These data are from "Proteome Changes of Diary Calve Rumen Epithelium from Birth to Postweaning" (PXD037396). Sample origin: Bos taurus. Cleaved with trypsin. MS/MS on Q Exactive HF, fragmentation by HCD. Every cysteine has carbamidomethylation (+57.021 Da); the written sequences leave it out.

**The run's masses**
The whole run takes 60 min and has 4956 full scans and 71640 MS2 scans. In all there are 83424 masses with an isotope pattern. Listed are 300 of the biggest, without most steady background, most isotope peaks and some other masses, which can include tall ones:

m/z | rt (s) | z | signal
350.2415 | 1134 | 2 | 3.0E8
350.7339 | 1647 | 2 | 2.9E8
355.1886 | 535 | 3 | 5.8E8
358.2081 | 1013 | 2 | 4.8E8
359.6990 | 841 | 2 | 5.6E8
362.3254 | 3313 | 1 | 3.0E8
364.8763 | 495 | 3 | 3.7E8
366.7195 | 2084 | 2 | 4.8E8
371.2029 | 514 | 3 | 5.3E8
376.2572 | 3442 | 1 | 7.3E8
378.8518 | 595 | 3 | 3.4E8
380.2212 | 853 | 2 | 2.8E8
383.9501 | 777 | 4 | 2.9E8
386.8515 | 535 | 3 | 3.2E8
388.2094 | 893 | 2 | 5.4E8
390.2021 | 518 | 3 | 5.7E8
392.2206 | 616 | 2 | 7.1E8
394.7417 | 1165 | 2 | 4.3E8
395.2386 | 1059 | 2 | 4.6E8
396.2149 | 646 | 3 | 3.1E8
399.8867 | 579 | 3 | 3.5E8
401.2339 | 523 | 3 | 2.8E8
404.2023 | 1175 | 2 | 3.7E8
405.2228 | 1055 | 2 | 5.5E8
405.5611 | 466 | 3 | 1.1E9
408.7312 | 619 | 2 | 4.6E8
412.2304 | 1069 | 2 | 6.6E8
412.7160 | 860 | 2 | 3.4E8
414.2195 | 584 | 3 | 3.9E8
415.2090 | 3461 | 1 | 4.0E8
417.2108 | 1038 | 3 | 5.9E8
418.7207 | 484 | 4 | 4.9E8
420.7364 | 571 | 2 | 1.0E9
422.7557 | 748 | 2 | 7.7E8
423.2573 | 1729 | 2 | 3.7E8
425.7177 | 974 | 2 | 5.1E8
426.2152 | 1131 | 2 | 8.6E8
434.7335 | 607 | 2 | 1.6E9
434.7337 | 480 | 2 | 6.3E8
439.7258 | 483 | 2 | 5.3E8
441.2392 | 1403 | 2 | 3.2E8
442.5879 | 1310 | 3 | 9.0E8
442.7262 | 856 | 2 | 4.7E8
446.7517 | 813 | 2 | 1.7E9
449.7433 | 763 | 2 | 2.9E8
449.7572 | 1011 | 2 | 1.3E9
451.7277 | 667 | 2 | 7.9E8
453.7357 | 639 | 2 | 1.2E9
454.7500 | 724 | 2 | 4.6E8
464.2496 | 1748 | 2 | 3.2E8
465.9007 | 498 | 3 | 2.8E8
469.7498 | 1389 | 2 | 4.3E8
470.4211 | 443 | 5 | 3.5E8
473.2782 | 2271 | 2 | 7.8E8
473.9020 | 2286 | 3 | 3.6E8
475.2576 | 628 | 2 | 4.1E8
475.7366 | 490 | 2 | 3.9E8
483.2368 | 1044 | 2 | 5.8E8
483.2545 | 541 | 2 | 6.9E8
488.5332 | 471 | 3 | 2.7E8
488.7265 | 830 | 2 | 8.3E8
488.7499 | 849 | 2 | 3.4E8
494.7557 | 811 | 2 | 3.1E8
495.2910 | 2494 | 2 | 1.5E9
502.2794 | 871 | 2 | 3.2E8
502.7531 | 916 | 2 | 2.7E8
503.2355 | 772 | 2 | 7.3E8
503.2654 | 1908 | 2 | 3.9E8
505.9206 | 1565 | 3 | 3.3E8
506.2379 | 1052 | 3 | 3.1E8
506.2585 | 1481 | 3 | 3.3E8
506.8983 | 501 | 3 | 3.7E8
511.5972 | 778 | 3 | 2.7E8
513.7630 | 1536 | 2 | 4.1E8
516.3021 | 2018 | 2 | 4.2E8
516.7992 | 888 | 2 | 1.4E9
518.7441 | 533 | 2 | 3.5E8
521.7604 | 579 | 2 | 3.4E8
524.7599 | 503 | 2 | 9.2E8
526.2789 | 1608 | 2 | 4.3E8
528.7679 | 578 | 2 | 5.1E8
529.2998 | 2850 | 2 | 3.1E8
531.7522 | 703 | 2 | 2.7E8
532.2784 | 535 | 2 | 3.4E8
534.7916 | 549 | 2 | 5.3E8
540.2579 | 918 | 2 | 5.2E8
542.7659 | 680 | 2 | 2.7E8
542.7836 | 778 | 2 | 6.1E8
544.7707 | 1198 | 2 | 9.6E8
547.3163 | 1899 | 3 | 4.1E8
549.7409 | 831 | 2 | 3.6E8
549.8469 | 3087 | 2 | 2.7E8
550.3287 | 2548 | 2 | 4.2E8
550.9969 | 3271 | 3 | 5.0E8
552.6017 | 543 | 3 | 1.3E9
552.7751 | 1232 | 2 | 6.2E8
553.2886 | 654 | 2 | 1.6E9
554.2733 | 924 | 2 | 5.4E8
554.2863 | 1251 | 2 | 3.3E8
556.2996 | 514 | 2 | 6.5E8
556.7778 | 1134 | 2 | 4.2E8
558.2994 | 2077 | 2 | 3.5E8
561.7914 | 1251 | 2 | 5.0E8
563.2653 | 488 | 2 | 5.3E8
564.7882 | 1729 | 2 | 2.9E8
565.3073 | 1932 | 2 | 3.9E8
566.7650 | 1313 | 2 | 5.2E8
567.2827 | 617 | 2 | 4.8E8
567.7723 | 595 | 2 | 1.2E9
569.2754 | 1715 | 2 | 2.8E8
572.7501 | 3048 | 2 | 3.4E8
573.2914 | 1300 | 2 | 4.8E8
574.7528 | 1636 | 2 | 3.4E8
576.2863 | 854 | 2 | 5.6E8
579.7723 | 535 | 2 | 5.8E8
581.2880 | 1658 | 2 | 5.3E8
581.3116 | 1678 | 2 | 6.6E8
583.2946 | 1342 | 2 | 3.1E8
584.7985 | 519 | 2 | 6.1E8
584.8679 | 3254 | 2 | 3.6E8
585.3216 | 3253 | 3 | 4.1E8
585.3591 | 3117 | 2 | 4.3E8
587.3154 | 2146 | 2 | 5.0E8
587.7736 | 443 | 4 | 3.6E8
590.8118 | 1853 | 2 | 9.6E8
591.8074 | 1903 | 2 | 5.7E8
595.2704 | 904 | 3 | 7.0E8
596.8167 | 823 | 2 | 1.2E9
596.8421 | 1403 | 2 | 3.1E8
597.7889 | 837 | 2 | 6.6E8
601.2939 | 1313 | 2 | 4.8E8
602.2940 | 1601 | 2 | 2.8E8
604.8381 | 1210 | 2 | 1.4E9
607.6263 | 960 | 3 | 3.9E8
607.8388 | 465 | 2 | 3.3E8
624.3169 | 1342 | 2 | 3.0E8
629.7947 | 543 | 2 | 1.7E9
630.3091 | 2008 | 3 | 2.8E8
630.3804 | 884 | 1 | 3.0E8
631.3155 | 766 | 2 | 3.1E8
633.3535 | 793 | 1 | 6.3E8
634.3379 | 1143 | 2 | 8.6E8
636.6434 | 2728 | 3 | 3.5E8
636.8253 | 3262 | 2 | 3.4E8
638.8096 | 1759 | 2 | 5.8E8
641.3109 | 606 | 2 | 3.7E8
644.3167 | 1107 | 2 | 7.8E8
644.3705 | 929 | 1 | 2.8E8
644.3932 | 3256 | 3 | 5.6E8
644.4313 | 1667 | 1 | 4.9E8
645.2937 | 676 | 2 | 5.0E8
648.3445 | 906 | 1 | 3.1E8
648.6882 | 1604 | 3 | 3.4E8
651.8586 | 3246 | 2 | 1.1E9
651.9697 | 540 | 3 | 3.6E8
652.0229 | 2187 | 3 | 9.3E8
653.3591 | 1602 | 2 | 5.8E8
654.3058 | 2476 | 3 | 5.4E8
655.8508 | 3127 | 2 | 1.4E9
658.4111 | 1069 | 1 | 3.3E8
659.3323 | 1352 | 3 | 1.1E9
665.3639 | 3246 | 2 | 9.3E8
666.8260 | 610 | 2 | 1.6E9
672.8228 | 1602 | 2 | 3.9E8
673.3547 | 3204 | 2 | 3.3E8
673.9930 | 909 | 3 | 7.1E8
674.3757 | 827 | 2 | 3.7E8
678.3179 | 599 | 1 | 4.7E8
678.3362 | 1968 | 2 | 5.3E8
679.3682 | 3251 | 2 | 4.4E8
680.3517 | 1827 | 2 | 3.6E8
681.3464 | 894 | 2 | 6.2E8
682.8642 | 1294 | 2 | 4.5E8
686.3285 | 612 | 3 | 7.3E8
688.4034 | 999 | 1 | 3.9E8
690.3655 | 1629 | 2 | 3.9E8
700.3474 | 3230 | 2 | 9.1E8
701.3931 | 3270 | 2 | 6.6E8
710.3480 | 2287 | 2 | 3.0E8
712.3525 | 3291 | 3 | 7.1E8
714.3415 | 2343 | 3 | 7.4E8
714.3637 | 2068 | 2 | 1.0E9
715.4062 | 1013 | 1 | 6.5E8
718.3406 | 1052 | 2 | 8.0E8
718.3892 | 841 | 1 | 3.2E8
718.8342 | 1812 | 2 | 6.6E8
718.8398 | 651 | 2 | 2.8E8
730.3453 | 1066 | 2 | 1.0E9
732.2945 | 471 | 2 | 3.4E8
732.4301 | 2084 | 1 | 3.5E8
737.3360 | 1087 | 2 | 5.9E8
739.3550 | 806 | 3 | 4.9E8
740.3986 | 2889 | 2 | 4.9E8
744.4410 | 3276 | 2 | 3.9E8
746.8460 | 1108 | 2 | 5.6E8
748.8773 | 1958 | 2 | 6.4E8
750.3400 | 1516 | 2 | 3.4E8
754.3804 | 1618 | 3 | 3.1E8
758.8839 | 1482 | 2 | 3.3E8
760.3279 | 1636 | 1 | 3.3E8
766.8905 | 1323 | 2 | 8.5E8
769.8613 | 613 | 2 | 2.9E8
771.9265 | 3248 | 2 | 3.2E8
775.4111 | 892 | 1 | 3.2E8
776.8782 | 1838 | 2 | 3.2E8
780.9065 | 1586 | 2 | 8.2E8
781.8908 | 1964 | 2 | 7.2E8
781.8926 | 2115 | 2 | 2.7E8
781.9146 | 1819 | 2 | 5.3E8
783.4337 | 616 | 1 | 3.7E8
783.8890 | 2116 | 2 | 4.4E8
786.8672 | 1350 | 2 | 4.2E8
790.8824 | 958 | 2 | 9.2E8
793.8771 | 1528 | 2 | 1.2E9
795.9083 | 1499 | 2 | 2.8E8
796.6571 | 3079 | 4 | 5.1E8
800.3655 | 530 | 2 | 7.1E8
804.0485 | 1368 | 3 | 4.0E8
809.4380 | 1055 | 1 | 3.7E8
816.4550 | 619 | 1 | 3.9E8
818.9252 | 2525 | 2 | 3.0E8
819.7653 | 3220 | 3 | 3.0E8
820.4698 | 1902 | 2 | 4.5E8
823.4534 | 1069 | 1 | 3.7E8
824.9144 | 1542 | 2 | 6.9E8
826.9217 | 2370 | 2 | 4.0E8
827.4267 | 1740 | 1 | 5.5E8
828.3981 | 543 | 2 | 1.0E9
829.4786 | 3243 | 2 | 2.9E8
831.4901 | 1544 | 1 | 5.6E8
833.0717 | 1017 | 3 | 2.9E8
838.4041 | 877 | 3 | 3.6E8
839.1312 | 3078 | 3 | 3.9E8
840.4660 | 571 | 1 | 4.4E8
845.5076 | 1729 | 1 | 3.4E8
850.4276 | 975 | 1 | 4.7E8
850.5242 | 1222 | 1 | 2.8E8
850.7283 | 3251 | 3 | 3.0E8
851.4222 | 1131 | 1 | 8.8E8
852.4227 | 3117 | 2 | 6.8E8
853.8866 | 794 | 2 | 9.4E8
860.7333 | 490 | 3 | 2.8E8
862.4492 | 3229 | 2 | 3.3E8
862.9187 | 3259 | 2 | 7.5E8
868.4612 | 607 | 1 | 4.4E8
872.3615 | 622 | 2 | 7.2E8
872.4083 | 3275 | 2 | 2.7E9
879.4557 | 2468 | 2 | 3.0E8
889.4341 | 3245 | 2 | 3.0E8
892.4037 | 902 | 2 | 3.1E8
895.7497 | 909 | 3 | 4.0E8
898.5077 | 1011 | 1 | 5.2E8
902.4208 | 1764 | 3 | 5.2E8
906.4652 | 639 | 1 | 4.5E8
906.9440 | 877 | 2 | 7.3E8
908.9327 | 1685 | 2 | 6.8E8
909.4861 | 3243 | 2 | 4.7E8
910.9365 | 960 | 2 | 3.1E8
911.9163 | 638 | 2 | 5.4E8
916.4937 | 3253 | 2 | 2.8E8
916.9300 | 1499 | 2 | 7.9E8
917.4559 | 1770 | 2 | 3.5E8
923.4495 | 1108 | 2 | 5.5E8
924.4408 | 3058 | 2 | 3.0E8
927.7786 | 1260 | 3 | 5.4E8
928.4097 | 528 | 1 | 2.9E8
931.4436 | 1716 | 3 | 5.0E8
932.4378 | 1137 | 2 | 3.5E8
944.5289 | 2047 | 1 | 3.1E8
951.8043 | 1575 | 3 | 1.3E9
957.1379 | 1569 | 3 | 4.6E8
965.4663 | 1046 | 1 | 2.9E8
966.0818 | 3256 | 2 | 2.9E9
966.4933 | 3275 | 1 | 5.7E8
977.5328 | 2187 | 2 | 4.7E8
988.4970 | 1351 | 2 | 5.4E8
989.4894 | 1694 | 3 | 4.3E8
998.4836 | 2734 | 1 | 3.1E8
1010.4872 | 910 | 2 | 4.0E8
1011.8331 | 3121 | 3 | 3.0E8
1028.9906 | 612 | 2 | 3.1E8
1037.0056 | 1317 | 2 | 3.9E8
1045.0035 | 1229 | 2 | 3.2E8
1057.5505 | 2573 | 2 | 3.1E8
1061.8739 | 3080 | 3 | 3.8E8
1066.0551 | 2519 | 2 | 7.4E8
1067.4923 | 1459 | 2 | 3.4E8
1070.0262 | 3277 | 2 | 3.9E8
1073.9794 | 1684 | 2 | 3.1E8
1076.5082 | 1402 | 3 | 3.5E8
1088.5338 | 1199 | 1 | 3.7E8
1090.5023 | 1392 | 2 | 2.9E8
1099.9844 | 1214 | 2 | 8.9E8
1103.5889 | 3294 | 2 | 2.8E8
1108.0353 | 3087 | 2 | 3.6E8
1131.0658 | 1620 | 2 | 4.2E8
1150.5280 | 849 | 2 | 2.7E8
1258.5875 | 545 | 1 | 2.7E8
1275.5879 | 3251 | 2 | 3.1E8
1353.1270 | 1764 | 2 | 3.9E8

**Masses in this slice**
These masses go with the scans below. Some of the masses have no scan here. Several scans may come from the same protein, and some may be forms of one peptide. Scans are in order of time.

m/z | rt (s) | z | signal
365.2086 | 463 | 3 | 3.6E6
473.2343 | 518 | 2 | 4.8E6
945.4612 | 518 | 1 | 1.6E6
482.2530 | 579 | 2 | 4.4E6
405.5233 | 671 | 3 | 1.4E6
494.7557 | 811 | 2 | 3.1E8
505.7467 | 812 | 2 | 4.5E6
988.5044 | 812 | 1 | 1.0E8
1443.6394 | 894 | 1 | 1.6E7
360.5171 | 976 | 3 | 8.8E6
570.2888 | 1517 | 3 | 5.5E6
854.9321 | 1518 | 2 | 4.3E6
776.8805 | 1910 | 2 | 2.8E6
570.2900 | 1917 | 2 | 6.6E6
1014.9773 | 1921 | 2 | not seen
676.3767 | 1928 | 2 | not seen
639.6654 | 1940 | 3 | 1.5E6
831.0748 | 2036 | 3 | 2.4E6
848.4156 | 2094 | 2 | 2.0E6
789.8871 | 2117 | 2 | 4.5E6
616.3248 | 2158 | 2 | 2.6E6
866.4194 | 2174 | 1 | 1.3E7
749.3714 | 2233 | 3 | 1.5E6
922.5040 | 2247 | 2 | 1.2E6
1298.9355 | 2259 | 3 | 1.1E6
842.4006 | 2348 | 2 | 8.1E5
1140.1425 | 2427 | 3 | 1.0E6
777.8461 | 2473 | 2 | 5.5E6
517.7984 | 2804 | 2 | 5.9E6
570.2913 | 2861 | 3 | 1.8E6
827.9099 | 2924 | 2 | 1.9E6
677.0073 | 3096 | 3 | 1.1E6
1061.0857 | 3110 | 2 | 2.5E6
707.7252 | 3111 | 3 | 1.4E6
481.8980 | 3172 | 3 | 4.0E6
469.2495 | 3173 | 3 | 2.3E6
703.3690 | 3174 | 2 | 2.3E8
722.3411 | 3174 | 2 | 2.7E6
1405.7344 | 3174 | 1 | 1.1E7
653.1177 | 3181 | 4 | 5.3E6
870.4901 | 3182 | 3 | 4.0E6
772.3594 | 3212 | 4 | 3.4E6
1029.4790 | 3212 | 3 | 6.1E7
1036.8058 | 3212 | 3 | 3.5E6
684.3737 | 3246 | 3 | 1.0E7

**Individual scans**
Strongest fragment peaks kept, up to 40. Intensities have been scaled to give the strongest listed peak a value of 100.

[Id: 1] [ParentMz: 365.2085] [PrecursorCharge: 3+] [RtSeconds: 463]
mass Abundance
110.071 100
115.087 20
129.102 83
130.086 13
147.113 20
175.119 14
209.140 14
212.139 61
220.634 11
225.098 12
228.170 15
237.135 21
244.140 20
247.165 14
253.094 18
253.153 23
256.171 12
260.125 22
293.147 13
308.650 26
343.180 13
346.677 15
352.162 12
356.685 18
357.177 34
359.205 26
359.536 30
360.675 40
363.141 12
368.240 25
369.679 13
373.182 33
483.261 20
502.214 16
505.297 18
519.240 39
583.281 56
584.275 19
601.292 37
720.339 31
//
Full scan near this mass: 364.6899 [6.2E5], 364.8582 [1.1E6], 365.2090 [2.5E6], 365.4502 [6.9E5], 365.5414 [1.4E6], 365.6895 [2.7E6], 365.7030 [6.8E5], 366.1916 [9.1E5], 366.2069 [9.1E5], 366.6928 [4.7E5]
Peptide call: RSSEM[Oxidation]LVKK
P(correct): 0.50
Not ruled out: KVRDVYWK (prob. 0.10)
More than one sequence is compatible with the scan.
Protein: Kinesin light chain (KLC2, A0AAA9S260), if the peptide is right
Peak labels, taking the likeliest candidate: 147.113: y1, 244.140: b2, 720.339: b6, 360.675: b6++, 129.102: y1-H2O, 130.086: y1-NH3, 352.162: b6-NH3++, 359.205: prec-H2O+++, 359.536: prec-NH3+++

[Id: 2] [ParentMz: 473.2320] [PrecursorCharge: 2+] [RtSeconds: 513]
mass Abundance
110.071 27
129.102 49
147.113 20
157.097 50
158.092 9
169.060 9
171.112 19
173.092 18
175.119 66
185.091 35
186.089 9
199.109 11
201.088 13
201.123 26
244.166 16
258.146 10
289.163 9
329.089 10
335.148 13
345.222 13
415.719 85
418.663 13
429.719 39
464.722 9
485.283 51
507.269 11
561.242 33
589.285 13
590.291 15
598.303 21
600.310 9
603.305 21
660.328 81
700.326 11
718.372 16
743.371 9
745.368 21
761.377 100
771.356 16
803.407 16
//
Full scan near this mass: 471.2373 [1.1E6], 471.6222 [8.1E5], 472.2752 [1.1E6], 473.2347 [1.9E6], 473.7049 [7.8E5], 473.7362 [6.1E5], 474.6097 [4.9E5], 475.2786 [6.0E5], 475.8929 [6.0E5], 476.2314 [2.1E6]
Peptide call: SPTGEEAVR
P(correct): 0.99
Not ruled out: -
Protein: Copine-3 (CPNE3, A5PJY9)
Peak labels: 175.119: y1, 345.222: y3, 603.305: y5, 660.328: y6, 761.377: y7, 429.719: y8++, 185.091: b2, 771.356: b8, 158.092: y1-NH3, 743.371: y7-H2O, 157.097: a2, 258.146: a3, 464.722: prec-NH3++, 171.112: internal-AV, 173.092: internal-EA-CO, 199.109: internal-PT, 201.088: internal-EA

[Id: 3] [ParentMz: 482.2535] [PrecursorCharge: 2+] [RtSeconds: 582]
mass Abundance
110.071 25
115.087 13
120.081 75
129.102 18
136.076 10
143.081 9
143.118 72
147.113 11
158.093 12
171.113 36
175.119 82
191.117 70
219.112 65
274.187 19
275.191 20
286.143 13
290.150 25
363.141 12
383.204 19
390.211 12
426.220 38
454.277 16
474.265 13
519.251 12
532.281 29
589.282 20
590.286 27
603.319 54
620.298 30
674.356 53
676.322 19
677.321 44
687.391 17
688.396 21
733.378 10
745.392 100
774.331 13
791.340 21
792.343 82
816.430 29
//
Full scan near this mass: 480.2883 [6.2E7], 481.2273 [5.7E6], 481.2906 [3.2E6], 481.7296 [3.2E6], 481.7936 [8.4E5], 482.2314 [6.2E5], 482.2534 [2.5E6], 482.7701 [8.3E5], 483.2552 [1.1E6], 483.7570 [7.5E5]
Peptide call: FAAAATQQR
P(correct): 0.99
Not ruled out: -
Protein: Copine-3 (CPNE3, A5PJY9)
Peak labels: 175.119: y1, 532.281: y4, 603.319: y5, 674.356: y6, 745.392: y7, 816.430: y8, 219.112: b2, 290.150: b3, 158.093: y1-NH3, 191.117: a2, 115.087: internal-AA-CO, 143.081: internal-AA, 120.081: immonium F

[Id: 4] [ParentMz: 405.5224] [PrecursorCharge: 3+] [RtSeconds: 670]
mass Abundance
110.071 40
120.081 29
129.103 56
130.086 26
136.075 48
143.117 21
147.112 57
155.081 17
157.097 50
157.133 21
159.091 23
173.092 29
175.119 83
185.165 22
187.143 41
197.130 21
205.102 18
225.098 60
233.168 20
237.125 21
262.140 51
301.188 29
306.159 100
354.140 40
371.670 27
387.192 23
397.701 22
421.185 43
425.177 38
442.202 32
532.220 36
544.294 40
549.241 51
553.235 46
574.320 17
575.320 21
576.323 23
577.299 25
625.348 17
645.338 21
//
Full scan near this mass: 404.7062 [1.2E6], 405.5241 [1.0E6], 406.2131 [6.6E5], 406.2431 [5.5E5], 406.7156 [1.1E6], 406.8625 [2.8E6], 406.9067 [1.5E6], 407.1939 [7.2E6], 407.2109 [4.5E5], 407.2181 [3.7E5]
Peptide call: SHEAQIQDMR
P(correct): 0.99
Not ruled out: -
Protein: Myosin-10 (MYH10, Q27991)
Peak labels: 175.119: y1, 306.159: y2, 421.185: y3, 549.241: y4, 225.098: b2, 354.140: b3, 425.177: b4, 553.235: b5, 532.220: y4-NH3, 110.071: immonium H

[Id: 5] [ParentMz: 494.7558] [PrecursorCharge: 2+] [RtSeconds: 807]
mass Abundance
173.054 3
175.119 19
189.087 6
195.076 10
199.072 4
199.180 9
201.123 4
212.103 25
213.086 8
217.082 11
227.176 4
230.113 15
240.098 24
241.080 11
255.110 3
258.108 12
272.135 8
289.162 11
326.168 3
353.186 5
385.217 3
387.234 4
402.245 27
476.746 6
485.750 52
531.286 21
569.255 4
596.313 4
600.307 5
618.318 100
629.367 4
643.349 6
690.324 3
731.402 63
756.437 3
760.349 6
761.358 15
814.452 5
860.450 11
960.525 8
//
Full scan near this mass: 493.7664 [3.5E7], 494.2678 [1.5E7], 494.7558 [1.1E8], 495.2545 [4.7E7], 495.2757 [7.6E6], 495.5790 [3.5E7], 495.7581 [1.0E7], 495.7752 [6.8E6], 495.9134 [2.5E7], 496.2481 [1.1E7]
Peptide call: QEISEINR
P(correct): 0.99
Not ruled out: -
Protein: KRT6A protein (KRT6A, A4FV94)
Peak labels: 175.119: y1, 289.162: y2, 402.245: y3, 531.286: y4, 618.318: y5, 731.402: y6, 860.450: y7, 258.108: b2, 272.135: y2-NH3, 385.217: y3-NH3, 600.307: y5-H2O, 240.098: b2-H2O, 241.080: b2-NH3, 353.186: b3-H2O, 569.255: b5-H2O, 230.113: a2, 485.750: prec-H2O++, 189.087: internal-SE-CO, 199.072: internal-SE-H2O, 201.123: internal-IS, 217.082: internal-SE

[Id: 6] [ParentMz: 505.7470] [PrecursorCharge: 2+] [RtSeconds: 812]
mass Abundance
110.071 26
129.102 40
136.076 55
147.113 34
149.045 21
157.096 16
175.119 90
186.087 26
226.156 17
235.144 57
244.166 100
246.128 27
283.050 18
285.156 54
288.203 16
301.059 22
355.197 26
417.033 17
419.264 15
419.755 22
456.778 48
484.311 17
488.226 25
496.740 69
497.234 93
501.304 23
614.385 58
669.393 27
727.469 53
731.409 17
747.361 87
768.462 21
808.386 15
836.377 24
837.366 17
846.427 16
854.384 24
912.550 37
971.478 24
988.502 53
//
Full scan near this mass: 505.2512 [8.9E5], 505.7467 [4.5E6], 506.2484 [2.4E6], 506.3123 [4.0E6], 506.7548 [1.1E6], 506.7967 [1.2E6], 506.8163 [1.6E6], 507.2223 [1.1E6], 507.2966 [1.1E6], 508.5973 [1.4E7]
Peptide call: none found

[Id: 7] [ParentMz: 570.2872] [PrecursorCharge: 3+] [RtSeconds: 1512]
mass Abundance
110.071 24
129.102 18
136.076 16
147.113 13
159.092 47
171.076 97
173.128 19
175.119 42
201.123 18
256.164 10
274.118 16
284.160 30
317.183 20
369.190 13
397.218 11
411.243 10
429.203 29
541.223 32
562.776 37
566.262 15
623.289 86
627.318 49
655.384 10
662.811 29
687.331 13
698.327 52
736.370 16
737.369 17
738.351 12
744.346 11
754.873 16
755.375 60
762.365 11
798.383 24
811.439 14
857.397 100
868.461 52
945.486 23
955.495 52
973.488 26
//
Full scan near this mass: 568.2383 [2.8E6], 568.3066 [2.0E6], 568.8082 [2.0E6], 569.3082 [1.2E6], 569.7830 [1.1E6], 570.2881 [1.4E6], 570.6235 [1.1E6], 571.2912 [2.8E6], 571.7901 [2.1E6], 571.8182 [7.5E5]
Peptide call: RISIAGGSCAIGGGYGGR
P(correct): 0.90
Not ruled out: -
Protein: KRT6A protein (KRT6A, A4FV94)
Peak labels: 175.119: y1, 566.262: y6, 623.289: y7, 736.370: y8, 655.384: b7, 973.488: b10, 945.486: a10, 136.076: immonium Y

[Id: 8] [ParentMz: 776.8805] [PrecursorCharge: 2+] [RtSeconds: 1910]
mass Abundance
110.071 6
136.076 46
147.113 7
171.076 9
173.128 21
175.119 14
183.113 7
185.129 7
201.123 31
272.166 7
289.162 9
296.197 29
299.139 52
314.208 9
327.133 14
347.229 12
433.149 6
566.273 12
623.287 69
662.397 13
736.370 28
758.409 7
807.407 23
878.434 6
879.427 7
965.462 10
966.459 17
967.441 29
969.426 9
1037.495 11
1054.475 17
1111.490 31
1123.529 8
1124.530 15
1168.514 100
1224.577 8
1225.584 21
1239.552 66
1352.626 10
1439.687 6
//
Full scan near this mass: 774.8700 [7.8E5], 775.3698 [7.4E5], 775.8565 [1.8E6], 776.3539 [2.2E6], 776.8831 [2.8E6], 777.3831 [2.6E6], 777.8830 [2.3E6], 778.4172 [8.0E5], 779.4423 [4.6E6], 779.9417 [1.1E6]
Compared with scan 7, this peptide measures about 156.09 Da lighter. The peaks in common include that scan's y1, y6, y7 and y8.
Peptide call: ISIAGGSCAIGGGYGGR
P(correct): 0.99
Not ruled out: -
Protein: KRT6A protein (KRT6A, A4FV94)
Peak labels: 175.119: y1, 289.162: y3, 566.273: y6, 623.287: y7, 736.370: y8, 807.407: y9, 967.441: y10, 1054.475: y11, 1111.490: y12, 1168.514: y13, 1239.552: y14, 1352.626: y15, 1439.687: y16, 201.123: b2, 314.208: b3, 183.113: b2-H2O, 296.197: b3-H2O, 173.128: a2, 185.129: internal-IA, 136.076: immonium Y
Likely interfering peptide: YYTSASGDEMVSLK (2+), giving 147.113: y1, 327.133: b2, 347.229: y3, 878.434: y8, 965.462: y9, 1123.529: y11, 1224.577: y12

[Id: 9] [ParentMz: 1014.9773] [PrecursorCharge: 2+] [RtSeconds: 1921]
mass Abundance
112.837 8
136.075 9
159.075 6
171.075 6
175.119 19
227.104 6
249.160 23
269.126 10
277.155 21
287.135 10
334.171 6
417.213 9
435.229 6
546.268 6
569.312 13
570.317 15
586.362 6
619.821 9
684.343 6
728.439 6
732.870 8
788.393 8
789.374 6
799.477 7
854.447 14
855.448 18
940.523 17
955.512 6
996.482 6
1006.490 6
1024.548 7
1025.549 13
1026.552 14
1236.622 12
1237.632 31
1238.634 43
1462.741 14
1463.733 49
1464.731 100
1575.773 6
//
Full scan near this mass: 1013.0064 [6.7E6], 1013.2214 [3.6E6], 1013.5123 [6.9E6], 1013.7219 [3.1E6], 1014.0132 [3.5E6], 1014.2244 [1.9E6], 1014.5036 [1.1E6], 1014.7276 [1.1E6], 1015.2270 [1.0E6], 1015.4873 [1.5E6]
Peptide call: no peptide assigned

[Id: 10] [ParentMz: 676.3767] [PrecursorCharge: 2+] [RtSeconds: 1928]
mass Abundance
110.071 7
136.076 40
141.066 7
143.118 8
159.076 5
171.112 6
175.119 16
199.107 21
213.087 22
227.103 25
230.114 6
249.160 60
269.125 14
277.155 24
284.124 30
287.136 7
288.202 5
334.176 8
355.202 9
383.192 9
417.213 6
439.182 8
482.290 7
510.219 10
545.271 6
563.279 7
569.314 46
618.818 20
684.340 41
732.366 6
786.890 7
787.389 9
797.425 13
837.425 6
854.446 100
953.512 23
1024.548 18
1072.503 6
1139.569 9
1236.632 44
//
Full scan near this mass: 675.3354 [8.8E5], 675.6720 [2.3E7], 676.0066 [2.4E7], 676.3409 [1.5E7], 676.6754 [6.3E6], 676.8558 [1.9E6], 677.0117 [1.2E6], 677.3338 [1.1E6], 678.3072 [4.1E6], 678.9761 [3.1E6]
Peptide call: unknown

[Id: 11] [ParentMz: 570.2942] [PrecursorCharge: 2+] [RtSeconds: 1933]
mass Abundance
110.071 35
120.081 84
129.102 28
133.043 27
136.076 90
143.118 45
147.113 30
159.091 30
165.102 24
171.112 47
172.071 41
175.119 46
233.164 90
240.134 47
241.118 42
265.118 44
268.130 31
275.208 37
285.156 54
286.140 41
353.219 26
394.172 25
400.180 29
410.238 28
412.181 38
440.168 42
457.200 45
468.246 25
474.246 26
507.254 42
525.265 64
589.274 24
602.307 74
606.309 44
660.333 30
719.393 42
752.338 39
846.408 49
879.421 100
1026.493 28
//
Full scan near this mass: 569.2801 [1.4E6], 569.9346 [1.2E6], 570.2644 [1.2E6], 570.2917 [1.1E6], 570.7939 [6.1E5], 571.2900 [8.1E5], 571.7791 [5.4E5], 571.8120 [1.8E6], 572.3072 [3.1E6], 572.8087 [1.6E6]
Peptide call: LFCLSEDKK
P(correct): 0.99
Not ruled out: -
Protein: Cofilin-1 (CFL1, Q5E9F7)
Peak labels: 147.113: y1, 275.208: y2, 606.309: y5, 719.393: y6, 879.421: y7, 1026.493: y8, 129.102: y1-H2O, 233.164: a2, 120.081: immonium F, 133.043: immonium C(cam)

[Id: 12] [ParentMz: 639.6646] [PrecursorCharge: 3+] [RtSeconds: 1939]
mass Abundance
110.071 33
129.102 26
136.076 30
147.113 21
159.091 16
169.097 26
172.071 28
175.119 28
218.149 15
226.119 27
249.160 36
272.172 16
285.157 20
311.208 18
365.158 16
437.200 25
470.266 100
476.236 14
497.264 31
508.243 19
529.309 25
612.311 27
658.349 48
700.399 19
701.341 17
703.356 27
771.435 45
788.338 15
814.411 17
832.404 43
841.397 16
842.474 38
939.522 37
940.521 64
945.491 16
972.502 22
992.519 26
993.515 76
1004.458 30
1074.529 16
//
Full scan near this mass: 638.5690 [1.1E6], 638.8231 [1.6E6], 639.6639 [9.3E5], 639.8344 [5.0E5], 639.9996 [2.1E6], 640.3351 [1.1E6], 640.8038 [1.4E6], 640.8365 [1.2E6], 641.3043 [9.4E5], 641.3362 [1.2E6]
Peptide call: KKVDDDLGTIENLEEAK
P(correct): 0.99
Not ruled out: -
Protein: Myosin-10 (MYH10, Q27991)
Peak labels: 147.113: y1, 218.149: y2, 476.236: y4, 703.356: y6, 832.404: y7, 945.491: y8, 129.102: b2++, 701.341: b6, 972.502: b9

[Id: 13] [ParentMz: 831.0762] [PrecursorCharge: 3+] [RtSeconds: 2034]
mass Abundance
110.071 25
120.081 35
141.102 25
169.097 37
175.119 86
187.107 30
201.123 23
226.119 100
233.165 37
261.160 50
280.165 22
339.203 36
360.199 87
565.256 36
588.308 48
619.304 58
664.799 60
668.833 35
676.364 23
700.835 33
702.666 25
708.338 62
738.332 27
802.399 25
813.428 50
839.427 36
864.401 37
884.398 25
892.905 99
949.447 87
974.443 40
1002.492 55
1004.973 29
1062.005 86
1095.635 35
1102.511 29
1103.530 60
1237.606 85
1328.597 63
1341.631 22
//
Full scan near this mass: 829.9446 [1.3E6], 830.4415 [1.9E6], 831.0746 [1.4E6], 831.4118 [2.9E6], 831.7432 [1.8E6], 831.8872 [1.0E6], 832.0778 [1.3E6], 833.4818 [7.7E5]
Peptide call: LSPAPQLGPSSDTHTYYSESVVR
P(correct): 0.99
Not ruled out: -
Protein: Sad1 and UNC84 domain containing 2 (SUN2, F6PTU3)
Peak labels: 175.119: y1, 676.364: y6, 839.427: y7, 1002.492: y8, 1103.530: y9, 1341.631: y11, 864.401: y15++, 892.905: y16++, 949.447: y17++, 1062.005: y19++, 201.123: b2, 884.398: y16-NH3++, 1004.973: y18-NH3++, 280.165: b3-H2O, 339.203: internal-PQL, 110.071: immonium H

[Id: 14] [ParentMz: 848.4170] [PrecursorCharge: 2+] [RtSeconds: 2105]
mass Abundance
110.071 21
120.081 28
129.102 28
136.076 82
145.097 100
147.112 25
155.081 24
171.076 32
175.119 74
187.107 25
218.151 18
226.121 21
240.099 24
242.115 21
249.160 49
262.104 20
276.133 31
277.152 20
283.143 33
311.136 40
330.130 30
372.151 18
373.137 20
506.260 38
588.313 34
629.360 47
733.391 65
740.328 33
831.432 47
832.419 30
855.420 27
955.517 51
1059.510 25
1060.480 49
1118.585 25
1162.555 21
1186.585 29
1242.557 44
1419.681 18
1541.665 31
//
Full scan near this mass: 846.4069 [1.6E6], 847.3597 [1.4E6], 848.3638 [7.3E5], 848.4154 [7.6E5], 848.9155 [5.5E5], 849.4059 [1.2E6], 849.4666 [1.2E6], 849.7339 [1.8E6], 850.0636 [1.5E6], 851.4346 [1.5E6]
Peptide call: YLSATTGFGSNYVTSK
P(correct): 0.25
Not ruled out: DVDAAYMNKVELEAK (prob. 0.05)
More than one sequence is compatible with the scan.
Peak labels, taking the likeliest candidate: 147.112: y1, 855.420: y8, 1059.510: y10, 1419.681: y14, 277.152: b2, 129.102: y1-H2O, 249.160: a2, 120.081: immonium F, 136.076: immonium Y

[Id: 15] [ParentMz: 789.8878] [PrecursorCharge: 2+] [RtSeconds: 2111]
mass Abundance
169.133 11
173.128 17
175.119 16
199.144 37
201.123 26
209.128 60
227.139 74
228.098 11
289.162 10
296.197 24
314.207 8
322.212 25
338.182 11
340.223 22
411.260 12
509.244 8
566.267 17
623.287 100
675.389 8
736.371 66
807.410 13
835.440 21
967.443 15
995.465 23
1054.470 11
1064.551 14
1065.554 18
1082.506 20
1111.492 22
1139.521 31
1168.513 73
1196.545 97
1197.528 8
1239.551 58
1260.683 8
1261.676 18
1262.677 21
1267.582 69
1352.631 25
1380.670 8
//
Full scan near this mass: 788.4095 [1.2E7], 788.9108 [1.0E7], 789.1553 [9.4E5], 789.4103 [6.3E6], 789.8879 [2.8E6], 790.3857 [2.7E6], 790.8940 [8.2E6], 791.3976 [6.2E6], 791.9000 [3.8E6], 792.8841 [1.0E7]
Compared with scan 8, this peptide measures about 26.01 Da heavier. The peaks in common include scan 8's y8, y9, y10, y11, y12, y13, y14 and y15. Moved by the same mass: scan 8's b2 to 227.139, b3 to 340.223.
Peptide call: [Delta:H(2)C(2)]-ISIAGGSCAIGGGYGGR
P(correct): 0.85
Not ruled out: -
Protein: KRT6A protein (KRT6A, A4FV94)
Peak labels: 175.119: y1, 289.162: y3, 509.244: y5, 566.267: y6, 623.287: y7, 736.371: y8, 807.410: y9, 967.443: y10, 1054.470: y11, 1111.492: y12, 1168.513: y13, 1239.551: y14, 1352.631: y15, 227.139: b2, 340.223: b3, 411.260: b4, 209.128: b2-H2O, 322.212: b3-H2O, 199.144: a2, 173.128: internal-SI-CO, 201.123: internal-SI

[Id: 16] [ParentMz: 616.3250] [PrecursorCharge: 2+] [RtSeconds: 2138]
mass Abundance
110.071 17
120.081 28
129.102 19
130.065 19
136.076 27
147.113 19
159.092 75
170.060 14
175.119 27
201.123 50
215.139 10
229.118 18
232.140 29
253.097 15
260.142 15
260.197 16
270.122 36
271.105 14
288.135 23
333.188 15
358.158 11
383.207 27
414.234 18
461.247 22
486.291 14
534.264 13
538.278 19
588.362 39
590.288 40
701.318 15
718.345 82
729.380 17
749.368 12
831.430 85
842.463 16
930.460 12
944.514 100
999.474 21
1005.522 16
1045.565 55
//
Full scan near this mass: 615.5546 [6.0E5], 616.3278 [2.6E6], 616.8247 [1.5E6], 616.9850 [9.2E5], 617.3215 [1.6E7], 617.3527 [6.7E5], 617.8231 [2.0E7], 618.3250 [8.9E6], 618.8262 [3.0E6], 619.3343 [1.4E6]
Peptide call: WTLLQEQGTR
P(correct): 0.99
Not ruled out: -
Protein: a variant or close relative of KRT6A protein (KRT6A, A4FV94)
Peak labels: 175.119: y1, 333.188: y3, 461.247: y4, 590.288: y5, 718.345: y6, 831.430: y7, 944.514: y8, 1045.565: y9, 288.135: b2, 701.318: y6-NH3, 270.122: b2-H2O, 383.207: b3-H2O, 260.142: a2, 215.139: internal-TL, 159.092: immonium W

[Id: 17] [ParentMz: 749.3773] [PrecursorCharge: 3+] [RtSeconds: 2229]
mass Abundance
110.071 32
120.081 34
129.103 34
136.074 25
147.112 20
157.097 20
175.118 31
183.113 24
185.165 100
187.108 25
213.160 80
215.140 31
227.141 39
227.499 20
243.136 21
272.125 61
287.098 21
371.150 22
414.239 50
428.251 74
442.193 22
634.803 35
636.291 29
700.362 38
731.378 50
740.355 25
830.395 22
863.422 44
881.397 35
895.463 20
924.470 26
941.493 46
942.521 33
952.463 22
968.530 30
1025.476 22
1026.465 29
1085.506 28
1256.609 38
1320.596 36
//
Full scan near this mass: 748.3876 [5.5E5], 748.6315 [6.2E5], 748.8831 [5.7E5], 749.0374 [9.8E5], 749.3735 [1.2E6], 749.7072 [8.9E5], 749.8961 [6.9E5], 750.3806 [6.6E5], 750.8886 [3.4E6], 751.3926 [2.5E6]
Peptide call: GVDVVVGGHSNTFLYTGNPPSK as its M+1 isotope
P(correct): 0.65
Not ruled out: GVDVVVGGHSN[Deamidated]TFLYTGNPPSK (prob. 0.15)
Either deamidation, or the instrument picked a heavier isotope.
Protein: 5'-nucleotidase (NT5E, Q05927)
Peak labels, taking the likeliest candidate: 147.112: y1, 428.251: y4, 700.362: y7, 863.422: y8, 157.097: b2, 272.125: b3, 830.395: y16-NH3++, 129.103: a2, 110.071: immonium H, 120.081: immonium F, 136.074: immonium Y

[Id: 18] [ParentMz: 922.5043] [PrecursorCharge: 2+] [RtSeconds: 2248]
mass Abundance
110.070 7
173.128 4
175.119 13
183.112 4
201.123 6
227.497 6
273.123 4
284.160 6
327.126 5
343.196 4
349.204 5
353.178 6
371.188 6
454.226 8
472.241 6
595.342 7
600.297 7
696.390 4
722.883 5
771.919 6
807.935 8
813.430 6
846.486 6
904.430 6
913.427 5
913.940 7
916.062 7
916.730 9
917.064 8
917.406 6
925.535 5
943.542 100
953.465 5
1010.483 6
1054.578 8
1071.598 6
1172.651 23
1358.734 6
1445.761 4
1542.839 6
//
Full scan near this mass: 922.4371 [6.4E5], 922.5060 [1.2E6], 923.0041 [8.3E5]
Peptide call: ISTPSSVTQPPSSLLTTK
P(correct): 0.99
Not ruled out: -
Protein: Zinc finger CCCH-type containing, antiviral 1 (ZC3HAV1, E1BCF8)
Peak labels: 349.204: y3, 846.486: y8, 943.542: y9, 1071.598: y10, 1172.651: y11, 1358.734: y13, 1445.761: y14, 1542.839: y15, 771.919: y15++, 201.123: b2, 925.535: y9-H2O, 1054.578: y10-NH3, 813.430: y16-H2O++, 183.112: b2-H2O, 284.160: b3-H2O, 173.128: a2, 371.188: internal-PSSV, 472.241: internal-PSSVT, 595.342: internal-PPSSLL, 600.297: internal-PSSVTQ

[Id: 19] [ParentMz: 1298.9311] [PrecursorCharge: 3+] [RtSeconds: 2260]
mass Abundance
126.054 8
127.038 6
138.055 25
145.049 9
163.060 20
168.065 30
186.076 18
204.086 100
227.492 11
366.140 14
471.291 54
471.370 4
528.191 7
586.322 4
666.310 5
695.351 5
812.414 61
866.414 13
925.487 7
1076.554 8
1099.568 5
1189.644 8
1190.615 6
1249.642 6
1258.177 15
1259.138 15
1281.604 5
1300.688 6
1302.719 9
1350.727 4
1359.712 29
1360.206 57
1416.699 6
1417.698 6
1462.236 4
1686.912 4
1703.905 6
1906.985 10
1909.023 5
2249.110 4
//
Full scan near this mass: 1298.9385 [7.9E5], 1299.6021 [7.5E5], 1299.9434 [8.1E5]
Peptide call: GNVVTSHGNPILLN[Glycan:HexNAc2Hex6]SSIPEDPNIK as its M+1 isotope
P(correct): 0.90
Not ruled out: -
Protein: 5'-nucleotidase (NT5E, Q05927)
Peak labels: 471.291: y4, 586.322: y5, 812.414: y7, 925.487: y8, 1099.568: y10, 695.351: b7, 866.414: b9, 1076.554: b11, 1189.644: b12, 1302.719: b13, 1703.905: b17, 1686.912: b17-NH3, 138.055: HexNAc fragment oxonium, 168.065: HexNAc-2H2O oxonium, 186.076: HexNAc-H2O oxonium, 204.086: HexNAc oxonium, 366.140: HexHexNAc oxonium, 528.191: Hex2HexNAc oxonium, 1258.177: Y0++, 1359.712: Y1++, 666.310: internal-PEDPNI, 1360.206: Y1++ iso1

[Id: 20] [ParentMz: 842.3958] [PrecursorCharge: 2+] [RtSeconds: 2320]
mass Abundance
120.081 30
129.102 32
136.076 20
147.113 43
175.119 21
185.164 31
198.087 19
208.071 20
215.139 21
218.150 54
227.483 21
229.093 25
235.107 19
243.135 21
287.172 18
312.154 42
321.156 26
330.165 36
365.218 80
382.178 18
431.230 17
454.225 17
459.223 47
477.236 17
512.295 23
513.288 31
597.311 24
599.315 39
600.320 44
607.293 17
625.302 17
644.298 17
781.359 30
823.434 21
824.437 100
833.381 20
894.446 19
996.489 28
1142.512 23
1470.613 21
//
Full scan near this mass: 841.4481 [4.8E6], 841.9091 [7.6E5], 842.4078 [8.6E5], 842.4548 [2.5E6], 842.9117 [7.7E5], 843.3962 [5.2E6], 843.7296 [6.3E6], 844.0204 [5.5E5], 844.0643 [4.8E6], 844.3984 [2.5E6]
Peptide call: NNFDWLLHGSHDTK
P(correct): 0.90
Not ruled out: -
Protein: Zinc finger CCCH-type containing, antiviral 1 (ZC3HAV1, E1BCF8)
Peak labels: 147.113: y1, 644.298: y6, 781.359: y7, 894.446: y8, 597.311: y10++, 229.093: b2, 129.102: y1-H2O, 382.178: y7-H2O++, 120.081: immonium F

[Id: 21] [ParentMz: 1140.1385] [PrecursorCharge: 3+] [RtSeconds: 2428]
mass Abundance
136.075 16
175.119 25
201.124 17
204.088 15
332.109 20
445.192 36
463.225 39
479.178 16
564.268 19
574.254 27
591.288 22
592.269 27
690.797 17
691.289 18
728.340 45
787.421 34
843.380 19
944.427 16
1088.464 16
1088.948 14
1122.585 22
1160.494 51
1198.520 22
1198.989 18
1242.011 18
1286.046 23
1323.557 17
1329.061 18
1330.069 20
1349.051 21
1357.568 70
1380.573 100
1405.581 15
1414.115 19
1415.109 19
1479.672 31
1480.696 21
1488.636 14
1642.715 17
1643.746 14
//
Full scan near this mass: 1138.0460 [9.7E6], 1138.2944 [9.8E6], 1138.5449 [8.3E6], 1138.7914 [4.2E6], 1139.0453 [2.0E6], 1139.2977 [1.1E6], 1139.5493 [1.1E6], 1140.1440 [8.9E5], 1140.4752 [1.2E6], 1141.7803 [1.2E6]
Peptide call: LSEDFLGSSSGYSSEDDYVGYSETDHQGSGSR
P(correct): 0.90
Not ruled out: -
Protein: Sad1 and UNC84 domain containing 2 (SUN2, F6PTU3)
Peak labels: 175.119: y1, 463.225: y5, 591.288: y6, 728.340: y7, 843.380: y8, 944.427: y9, 1160.494: y11, 1323.557: y12, 1380.573: y13, 690.797: y13++, 1479.672: y14, 1642.715: y15, 1242.011: y23++, 201.124: b2, 445.192: b4, 592.269: b5, 1349.051: y26-NH3++, 574.254: b5-H2O, 1405.581: b26-H2O++, 564.268: a5, 332.109: internal-SED, 479.178: internal-SEDF, 136.075: immonium Y

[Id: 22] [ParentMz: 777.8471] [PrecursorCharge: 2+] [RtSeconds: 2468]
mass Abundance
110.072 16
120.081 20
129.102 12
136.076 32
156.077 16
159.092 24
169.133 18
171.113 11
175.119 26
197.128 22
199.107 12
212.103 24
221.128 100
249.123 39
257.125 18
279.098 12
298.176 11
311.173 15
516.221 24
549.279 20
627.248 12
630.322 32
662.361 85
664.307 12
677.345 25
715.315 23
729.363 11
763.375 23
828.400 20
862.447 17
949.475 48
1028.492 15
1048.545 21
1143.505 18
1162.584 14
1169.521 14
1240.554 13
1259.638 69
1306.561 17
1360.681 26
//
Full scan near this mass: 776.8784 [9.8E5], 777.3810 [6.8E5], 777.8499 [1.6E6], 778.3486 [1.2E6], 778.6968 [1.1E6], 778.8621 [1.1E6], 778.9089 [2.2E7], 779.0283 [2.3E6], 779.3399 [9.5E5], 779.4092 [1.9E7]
Peptide call: TFYDAELAQMQTH
P(correct): 0.99
Not ruled out: -
Protein: KRT6A protein (KRT6A, A4FV94)
Peak labels: 156.077: y1, 257.125: y2, 516.221: y4, 715.315: y6, 828.400: y7, 1028.492: y9, 1143.505: y10, 1306.561: y11, 249.123: b2, 627.248: y5-NH3, 221.128: a2, 110.072: immonium H, 120.081: immonium F, 136.076: immonium Y

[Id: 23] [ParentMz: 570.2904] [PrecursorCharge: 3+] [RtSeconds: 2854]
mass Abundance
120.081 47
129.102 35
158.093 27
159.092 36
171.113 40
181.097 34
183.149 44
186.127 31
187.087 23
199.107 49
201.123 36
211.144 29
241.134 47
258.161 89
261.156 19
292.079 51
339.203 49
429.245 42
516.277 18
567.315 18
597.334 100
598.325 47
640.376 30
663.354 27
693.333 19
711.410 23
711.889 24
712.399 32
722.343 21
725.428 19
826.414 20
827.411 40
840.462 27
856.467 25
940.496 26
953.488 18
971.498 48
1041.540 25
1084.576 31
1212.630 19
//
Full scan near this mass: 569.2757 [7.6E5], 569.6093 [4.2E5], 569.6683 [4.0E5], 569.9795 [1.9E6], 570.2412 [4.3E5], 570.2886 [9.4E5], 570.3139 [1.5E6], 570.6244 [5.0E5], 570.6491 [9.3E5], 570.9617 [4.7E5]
Peptide call: RLDALAAEFSSSWQK
P(correct): 0.90
Not ruled out: -
Protein: Sad1 and UNC84 domain containing 2 (SUN2, F6PTU3)
Peak labels: 722.343: y6, 640.376: b6, 711.410: b7, 840.462: b8, 129.102: y1-H2O, 120.081: immonium F, 159.092: immonium W

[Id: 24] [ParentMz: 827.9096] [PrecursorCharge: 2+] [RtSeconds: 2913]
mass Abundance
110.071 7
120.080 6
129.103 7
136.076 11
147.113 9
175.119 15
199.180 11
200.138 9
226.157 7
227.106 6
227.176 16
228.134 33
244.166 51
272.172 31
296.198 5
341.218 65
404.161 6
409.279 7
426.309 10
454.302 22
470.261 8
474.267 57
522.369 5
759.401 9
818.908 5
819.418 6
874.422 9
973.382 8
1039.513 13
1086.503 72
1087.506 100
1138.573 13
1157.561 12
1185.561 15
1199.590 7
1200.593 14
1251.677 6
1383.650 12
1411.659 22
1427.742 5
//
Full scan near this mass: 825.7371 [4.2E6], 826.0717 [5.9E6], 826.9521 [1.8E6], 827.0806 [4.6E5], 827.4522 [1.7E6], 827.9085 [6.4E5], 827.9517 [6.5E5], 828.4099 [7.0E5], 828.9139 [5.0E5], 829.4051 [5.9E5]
Peptide call: no peptide assigned

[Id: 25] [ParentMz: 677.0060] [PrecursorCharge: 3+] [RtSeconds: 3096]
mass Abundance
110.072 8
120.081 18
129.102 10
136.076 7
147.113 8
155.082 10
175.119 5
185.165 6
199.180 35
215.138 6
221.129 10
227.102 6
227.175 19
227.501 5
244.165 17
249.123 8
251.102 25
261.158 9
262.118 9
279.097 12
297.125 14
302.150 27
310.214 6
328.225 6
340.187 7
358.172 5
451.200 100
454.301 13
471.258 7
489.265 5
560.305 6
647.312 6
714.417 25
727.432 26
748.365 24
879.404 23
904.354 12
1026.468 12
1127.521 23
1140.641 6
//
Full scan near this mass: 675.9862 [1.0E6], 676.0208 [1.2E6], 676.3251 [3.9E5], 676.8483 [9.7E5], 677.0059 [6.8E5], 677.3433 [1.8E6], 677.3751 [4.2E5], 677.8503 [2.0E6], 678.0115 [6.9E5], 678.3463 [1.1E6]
Peptide call: DFHNTSMALEGVPELLQK
P(correct): 0.60
Not ruled out: -
Protein: Ankyrin repeat domain 13A (ANKRD13A, F1N545), if the peptide is right
Peak labels: 147.113: y1, 727.432: y6, 904.354: b8, 129.102: y1-H2O, 110.072: immonium H, 120.081: immonium F

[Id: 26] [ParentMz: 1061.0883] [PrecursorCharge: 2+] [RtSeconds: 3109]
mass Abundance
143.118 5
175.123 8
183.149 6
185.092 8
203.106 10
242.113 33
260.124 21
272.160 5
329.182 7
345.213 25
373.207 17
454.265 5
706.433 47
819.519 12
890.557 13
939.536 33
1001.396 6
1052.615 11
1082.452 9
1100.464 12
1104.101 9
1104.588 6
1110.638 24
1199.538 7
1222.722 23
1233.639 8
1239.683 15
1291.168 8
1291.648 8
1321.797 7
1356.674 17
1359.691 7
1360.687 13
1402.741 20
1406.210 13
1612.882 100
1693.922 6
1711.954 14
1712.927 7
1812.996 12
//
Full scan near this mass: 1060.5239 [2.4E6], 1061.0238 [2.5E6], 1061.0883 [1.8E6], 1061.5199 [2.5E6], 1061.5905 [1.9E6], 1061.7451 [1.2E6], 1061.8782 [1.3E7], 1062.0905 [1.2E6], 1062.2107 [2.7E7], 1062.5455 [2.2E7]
Peptide call: QSLVEDQVGLLPQQLQAVR
P(correct): 0.90
Not ruled out: -
Protein: Sad1 and UNC84 domain containing 2 (SUN2, F6PTU3)
Peak labels: 939.536: y8, 1052.615: y9, 1222.722: y11, 1321.797: y12, 1693.922: y15, 329.182: b3

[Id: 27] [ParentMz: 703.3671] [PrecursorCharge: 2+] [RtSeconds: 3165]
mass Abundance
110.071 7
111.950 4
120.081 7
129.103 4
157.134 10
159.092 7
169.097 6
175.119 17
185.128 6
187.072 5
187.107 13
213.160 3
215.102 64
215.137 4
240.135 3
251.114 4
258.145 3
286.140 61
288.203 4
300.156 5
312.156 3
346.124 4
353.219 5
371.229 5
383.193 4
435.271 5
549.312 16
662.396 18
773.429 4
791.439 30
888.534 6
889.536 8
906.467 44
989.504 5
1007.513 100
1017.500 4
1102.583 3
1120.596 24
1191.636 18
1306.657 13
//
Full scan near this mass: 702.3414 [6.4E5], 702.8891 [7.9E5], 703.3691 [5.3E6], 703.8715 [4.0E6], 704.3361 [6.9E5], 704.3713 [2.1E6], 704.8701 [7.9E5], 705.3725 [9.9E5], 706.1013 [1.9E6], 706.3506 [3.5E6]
Peptide call: VDALTDEINFLR
P(correct): 0.99
Not ruled out: -
Protein: KRT6A protein (KRT6A, A4FV94)
Peak labels: 175.119: y1, 288.203: y2, 435.271: y3, 549.312: y4, 662.396: y5, 791.439: y6, 906.467: y7, 1007.513: y8, 1120.596: y9, 1191.636: y10, 1306.657: y11, 215.102: b2, 286.140: b3, 773.429: y6-H2O, 989.504: y8-H2O, 1102.583: y9-H2O, 187.107: a2, 258.145: a3, 157.134: internal-AL-CO, 185.128: internal-AL, 187.072: internal-DA, 215.137: internal-LT, 300.156: internal-DAL, 346.124: internal-TDE, 120.081: immonium F

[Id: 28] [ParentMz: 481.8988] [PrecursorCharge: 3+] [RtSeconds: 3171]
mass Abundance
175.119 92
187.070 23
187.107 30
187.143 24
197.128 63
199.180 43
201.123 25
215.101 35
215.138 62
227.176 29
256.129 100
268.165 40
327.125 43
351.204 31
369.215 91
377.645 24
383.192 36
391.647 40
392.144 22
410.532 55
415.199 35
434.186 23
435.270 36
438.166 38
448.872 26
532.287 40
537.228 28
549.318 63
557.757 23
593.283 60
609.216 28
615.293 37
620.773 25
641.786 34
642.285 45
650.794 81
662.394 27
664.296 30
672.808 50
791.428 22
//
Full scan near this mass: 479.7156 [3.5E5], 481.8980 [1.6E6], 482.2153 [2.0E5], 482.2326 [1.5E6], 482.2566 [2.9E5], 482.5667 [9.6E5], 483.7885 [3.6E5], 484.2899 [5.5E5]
Compared with scan 27, the neutral mass is about 37.95 Da heavier. Recurring here: that scan's b2, y1, y3, y4, y5 and y6.
Peptide call: VDALTDEINFLR with a calcium ion in place of two protons (+37.947 Da); the site is not settled
P(correct): 0.90
Not ruled out: -
Protein: KRT6A protein (KRT6A, A4FV94)
Peak labels: 175.119: y1, 435.270: y3, 549.318: y4, 662.394: y5, 791.428: y6, 615.293: y10++, 410.532: y10+++, 672.808: y11++, 448.872: y11+++, 215.101: b2, 532.287: y4-NH3, 664.296: y11-NH3++, 187.107: a2

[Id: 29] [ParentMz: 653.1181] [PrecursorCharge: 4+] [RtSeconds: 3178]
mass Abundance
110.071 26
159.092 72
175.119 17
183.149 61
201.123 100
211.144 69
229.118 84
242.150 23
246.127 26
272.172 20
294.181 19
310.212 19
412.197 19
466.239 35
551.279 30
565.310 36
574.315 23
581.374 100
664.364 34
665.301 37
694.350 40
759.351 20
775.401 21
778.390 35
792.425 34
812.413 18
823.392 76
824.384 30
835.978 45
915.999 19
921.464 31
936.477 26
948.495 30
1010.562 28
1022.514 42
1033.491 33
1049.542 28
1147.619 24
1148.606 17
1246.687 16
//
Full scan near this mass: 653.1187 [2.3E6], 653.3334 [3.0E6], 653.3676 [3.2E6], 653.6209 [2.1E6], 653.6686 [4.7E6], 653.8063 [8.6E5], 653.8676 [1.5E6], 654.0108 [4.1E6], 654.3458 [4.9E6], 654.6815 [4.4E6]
Peptide call: DLLPLVQCPTLIVHGEKDPLVPR
P(correct): 0.90
Not ruled out: -
Protein: Biphenyl hydrolase like (BPHL, F1MFG7)
Peak labels: 175.119: y1, 272.172: y2, 581.374: y5, 1010.562: y9, 1147.619: y10, 574.315: y10++, 1246.687: y11, 835.978: y15++, 915.999: y16++, 229.118: b2, 565.310: y10-H2O++, 201.123: a2, 310.212: internal-PLV, 110.071: immonium H

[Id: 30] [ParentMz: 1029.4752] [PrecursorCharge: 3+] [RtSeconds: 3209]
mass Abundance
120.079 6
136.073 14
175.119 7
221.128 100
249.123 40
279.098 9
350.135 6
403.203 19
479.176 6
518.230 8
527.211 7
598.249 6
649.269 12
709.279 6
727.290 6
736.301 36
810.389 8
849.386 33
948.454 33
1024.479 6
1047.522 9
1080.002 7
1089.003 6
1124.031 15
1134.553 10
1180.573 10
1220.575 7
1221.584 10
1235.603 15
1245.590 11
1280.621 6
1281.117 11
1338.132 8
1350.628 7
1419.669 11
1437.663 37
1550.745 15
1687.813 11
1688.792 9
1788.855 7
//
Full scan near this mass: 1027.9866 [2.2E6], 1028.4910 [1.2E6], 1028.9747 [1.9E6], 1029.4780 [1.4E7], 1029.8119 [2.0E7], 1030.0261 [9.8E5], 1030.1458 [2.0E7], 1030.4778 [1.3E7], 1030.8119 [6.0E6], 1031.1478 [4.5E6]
Compared with scan 22, this peptide measures about 1531.72 Da heavier. Recurring here: that scan's b2. Moved by the same mass: that scan's y1 to 1687.813 (y15 here), y2 to 1788.855 (y16 here).
Peptide call: TFYDAELAQMQTHISDTSVVLSMDNNR
P(correct): 0.99
Not ruled out: -
Protein: KRT6A protein (KRT6A, A4FV94)
Peak labels: 175.119: y1, 403.203: y3, 518.230: y4, 649.269: y5, 736.301: y6, 849.386: y7, 948.454: y8, 1047.522: y9, 1134.553: y10, 1235.603: y11, 1350.628: y12, 1437.663: y13, 1550.745: y14, 1687.813: y15, 1788.855: y16, 1024.479: y18++, 1124.031: y20++, 1180.573: y21++, 1280.621: y23++, 1338.132: y24++, 1419.669: y25++, 249.123: b2, 527.211: b4, 598.249: b5, 727.290: b6, 1080.002: y19-NH3++, 709.279: b6-H2O, 221.128: a2, 279.098: internal-YD, 350.135: internal-YDA, 479.176: internal-YDAE, 120.079: immonium F, 136.073: immonium Y, 1281.117: y23++ iso1

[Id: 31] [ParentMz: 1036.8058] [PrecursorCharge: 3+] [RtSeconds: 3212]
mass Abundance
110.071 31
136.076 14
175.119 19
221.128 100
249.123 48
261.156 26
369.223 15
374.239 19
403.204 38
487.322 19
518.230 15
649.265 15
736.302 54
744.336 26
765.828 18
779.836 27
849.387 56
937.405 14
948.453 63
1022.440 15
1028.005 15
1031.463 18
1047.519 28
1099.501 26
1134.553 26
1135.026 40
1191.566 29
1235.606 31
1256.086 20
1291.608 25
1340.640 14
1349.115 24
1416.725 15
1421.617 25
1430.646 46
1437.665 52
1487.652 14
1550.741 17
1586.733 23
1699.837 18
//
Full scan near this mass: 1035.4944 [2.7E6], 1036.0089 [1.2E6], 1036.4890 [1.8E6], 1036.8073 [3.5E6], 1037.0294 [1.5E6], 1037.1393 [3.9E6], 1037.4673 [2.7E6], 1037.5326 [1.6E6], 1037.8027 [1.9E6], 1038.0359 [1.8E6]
Peptide call: no reliable match

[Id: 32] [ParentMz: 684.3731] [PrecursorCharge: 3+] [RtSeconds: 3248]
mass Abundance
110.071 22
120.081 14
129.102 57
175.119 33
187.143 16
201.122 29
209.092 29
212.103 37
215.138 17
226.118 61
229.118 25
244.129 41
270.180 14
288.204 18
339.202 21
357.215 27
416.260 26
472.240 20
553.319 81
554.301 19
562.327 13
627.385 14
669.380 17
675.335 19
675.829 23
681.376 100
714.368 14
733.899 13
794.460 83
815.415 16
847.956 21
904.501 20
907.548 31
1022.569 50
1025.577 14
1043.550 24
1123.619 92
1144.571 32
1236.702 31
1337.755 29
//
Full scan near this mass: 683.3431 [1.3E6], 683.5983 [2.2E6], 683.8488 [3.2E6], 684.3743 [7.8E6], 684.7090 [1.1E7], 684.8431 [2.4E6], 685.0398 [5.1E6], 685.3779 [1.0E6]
Peptide call: DKLDLETLTDILQHQIR
P(correct): 0.99
Not ruled out: -
Protein: Arylamine N-acetyltransferase 1 (NAT1, Q1JPA6)
Peak labels: 175.119: y1, 288.204: y2, 416.260: y3, 553.319: y4, 681.376: y5, 794.460: y6, 907.548: y7, 1022.569: y8, 1123.619: y9, 1236.702: y10, 1337.755: y11, 669.380: y11++, 733.899: y12++, 847.956: y14++, 904.501: y15++, 244.129: b2, 357.215: b3, 472.240: b4, 714.368: b6, 815.415: b7, 1144.571: b10, 226.118: b2-H2O, 339.202: b3-H2O, 187.143: internal-TL-CO, 201.122: internal-LD-CO, 215.138: internal-TL, 229.118: internal-LD, 110.071: immonium H

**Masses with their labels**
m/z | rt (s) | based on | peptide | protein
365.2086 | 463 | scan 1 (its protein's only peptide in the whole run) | RSSEM[Oxidation]LVKK (only a guess) | KLC2, if the peptide is right (rests on one peptide)
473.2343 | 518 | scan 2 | SPTGEEAVR | CPNE3
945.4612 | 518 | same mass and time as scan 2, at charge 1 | SPTGEEAVR | CPNE3
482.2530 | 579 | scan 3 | FAAAATQQR | CPNE3
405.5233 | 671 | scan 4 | SHEAQIQDMR | MYH10
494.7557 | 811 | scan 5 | QEISEINR | KRT6A
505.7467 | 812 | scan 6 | no label | -
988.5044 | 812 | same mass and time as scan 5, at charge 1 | QEISEINR | KRT6A
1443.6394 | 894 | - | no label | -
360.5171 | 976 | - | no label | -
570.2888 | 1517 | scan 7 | RISIAGGSCAIGGGYGGR | KRT6A
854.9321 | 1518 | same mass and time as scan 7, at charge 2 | RISIAGGSCAIGGGYGGR | KRT6A
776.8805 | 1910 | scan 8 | ISIAGGSCAIGGGYGGR | KRT6A
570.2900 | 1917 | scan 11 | LFCLSEDKK | CFL1
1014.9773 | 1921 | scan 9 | no label | -
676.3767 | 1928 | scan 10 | no label | -
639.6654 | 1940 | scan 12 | KKVDDDLGTIENLEEAK | MYH10
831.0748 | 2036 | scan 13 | LSPAPQLGPSSDTHTYYSESVVR | SUN2
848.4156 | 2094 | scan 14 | YLSATTGFGSNYVTSK (only a guess) | -
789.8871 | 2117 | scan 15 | [Delta:H(2)C(2)]-ISIAGGSCAIGGGYGGR | KRT6A
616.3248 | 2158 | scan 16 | WTLLQEQGTR | a variant or close relative of KRT6A
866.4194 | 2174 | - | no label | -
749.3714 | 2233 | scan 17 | GVDVVVGGHSNTFLYTGNPPSK as its M+1 isotope (uncertain) | NT5E
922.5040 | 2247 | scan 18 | ISTPSSVTQPPSSLLTTK | ZC3HAV1
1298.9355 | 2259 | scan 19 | GNVVTSHGNPILLN[Glycan:HexNAc2Hex6]SSIPEDPNIK as its M+1 isotope | NT5E
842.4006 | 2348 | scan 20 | NNFDWLLHGSHDTK | ZC3HAV1
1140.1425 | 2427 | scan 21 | LSEDFLGSSSGYSSEDDYVGYSETDHQGSGSR | SUN2
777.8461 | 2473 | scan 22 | TFYDAELAQMQTH | KRT6A
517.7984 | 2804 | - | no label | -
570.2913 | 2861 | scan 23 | RLDALAAEFSSSWQK | SUN2
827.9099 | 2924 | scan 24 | no label | -
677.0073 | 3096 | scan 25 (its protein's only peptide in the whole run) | DFHNTSMALEGVPELLQK (uncertain) | ANKRD13A, if the peptide is right (rests on one peptide)
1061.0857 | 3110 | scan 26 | QSLVEDQVGLLPQQLQAVR | SUN2
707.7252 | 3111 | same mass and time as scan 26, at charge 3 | QSLVEDQVGLLPQQLQAVR | SUN2
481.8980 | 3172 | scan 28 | VDALTDEINFLR, carrying a calcium ion in place of two protons (+37.947 Da) at an undetermined site | KRT6A
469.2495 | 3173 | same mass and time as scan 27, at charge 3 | VDALTDEINFLR | KRT6A
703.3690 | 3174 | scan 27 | VDALTDEINFLR | KRT6A
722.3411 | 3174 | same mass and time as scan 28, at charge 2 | VDALTDEINFLR with a calcium ion in place of two protons (+37.947 Da) (unlocalised) | KRT6A
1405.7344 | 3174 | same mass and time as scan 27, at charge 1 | VDALTDEINFLR | KRT6A
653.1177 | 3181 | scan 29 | DLLPLVQCPTLIVHGEKDPLVPR | BPHL
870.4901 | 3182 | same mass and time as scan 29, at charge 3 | DLLPLVQCPTLIVHGEKDPLVPR | BPHL
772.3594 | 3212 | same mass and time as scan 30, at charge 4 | TFYDAELAQMQTHISDTSVVLSMDNNR | KRT6A
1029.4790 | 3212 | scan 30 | TFYDAELAQMQTHISDTSVVLSMDNNR | KRT6A
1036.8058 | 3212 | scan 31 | no label | -
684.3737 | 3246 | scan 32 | DKLDLETLTDILQHQIR | NAT1

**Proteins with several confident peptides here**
- Scans 2 and 3: 2 peptides of Copine-3 (CPNE3, A5PJY9). These scans cover residues 407-415 and 476-484 of its 533 residues.
- Scans 4 and 12: 2 peptides of Myosin-10 (MYH10, Q27991). These scans cover residues 1189-1198 and 1378-1394 of its 1976 residues.
- Scans 5, 7, 8, 15, 16, 22, 27, 28 and 30: 7 peptides of KRT6A protein (KRT6A, A4FV94) or of its close relatives.
- Scans 13, 21, 23 and 26: 4 peptides of Sad1 and UNC84 domain containing 2 (SUN2, F6PTU3). These scans cover residues 153-175, 230-261, 393-407 and 540-558 of its 825 residues.
- Scans 17 and 19: 2 peptides of 5'-nucleotidase (NT5E, Q05927). These scans cover residues 235-256 and 298-321 of its 574 residues.
- Scans 18 and 20: 2 peptides of Zinc finger CCCH-type containing, antiviral 1 (ZC3HAV1, E1BCF8). These scans cover residues 580-597 and 790-803 of its 896 residues.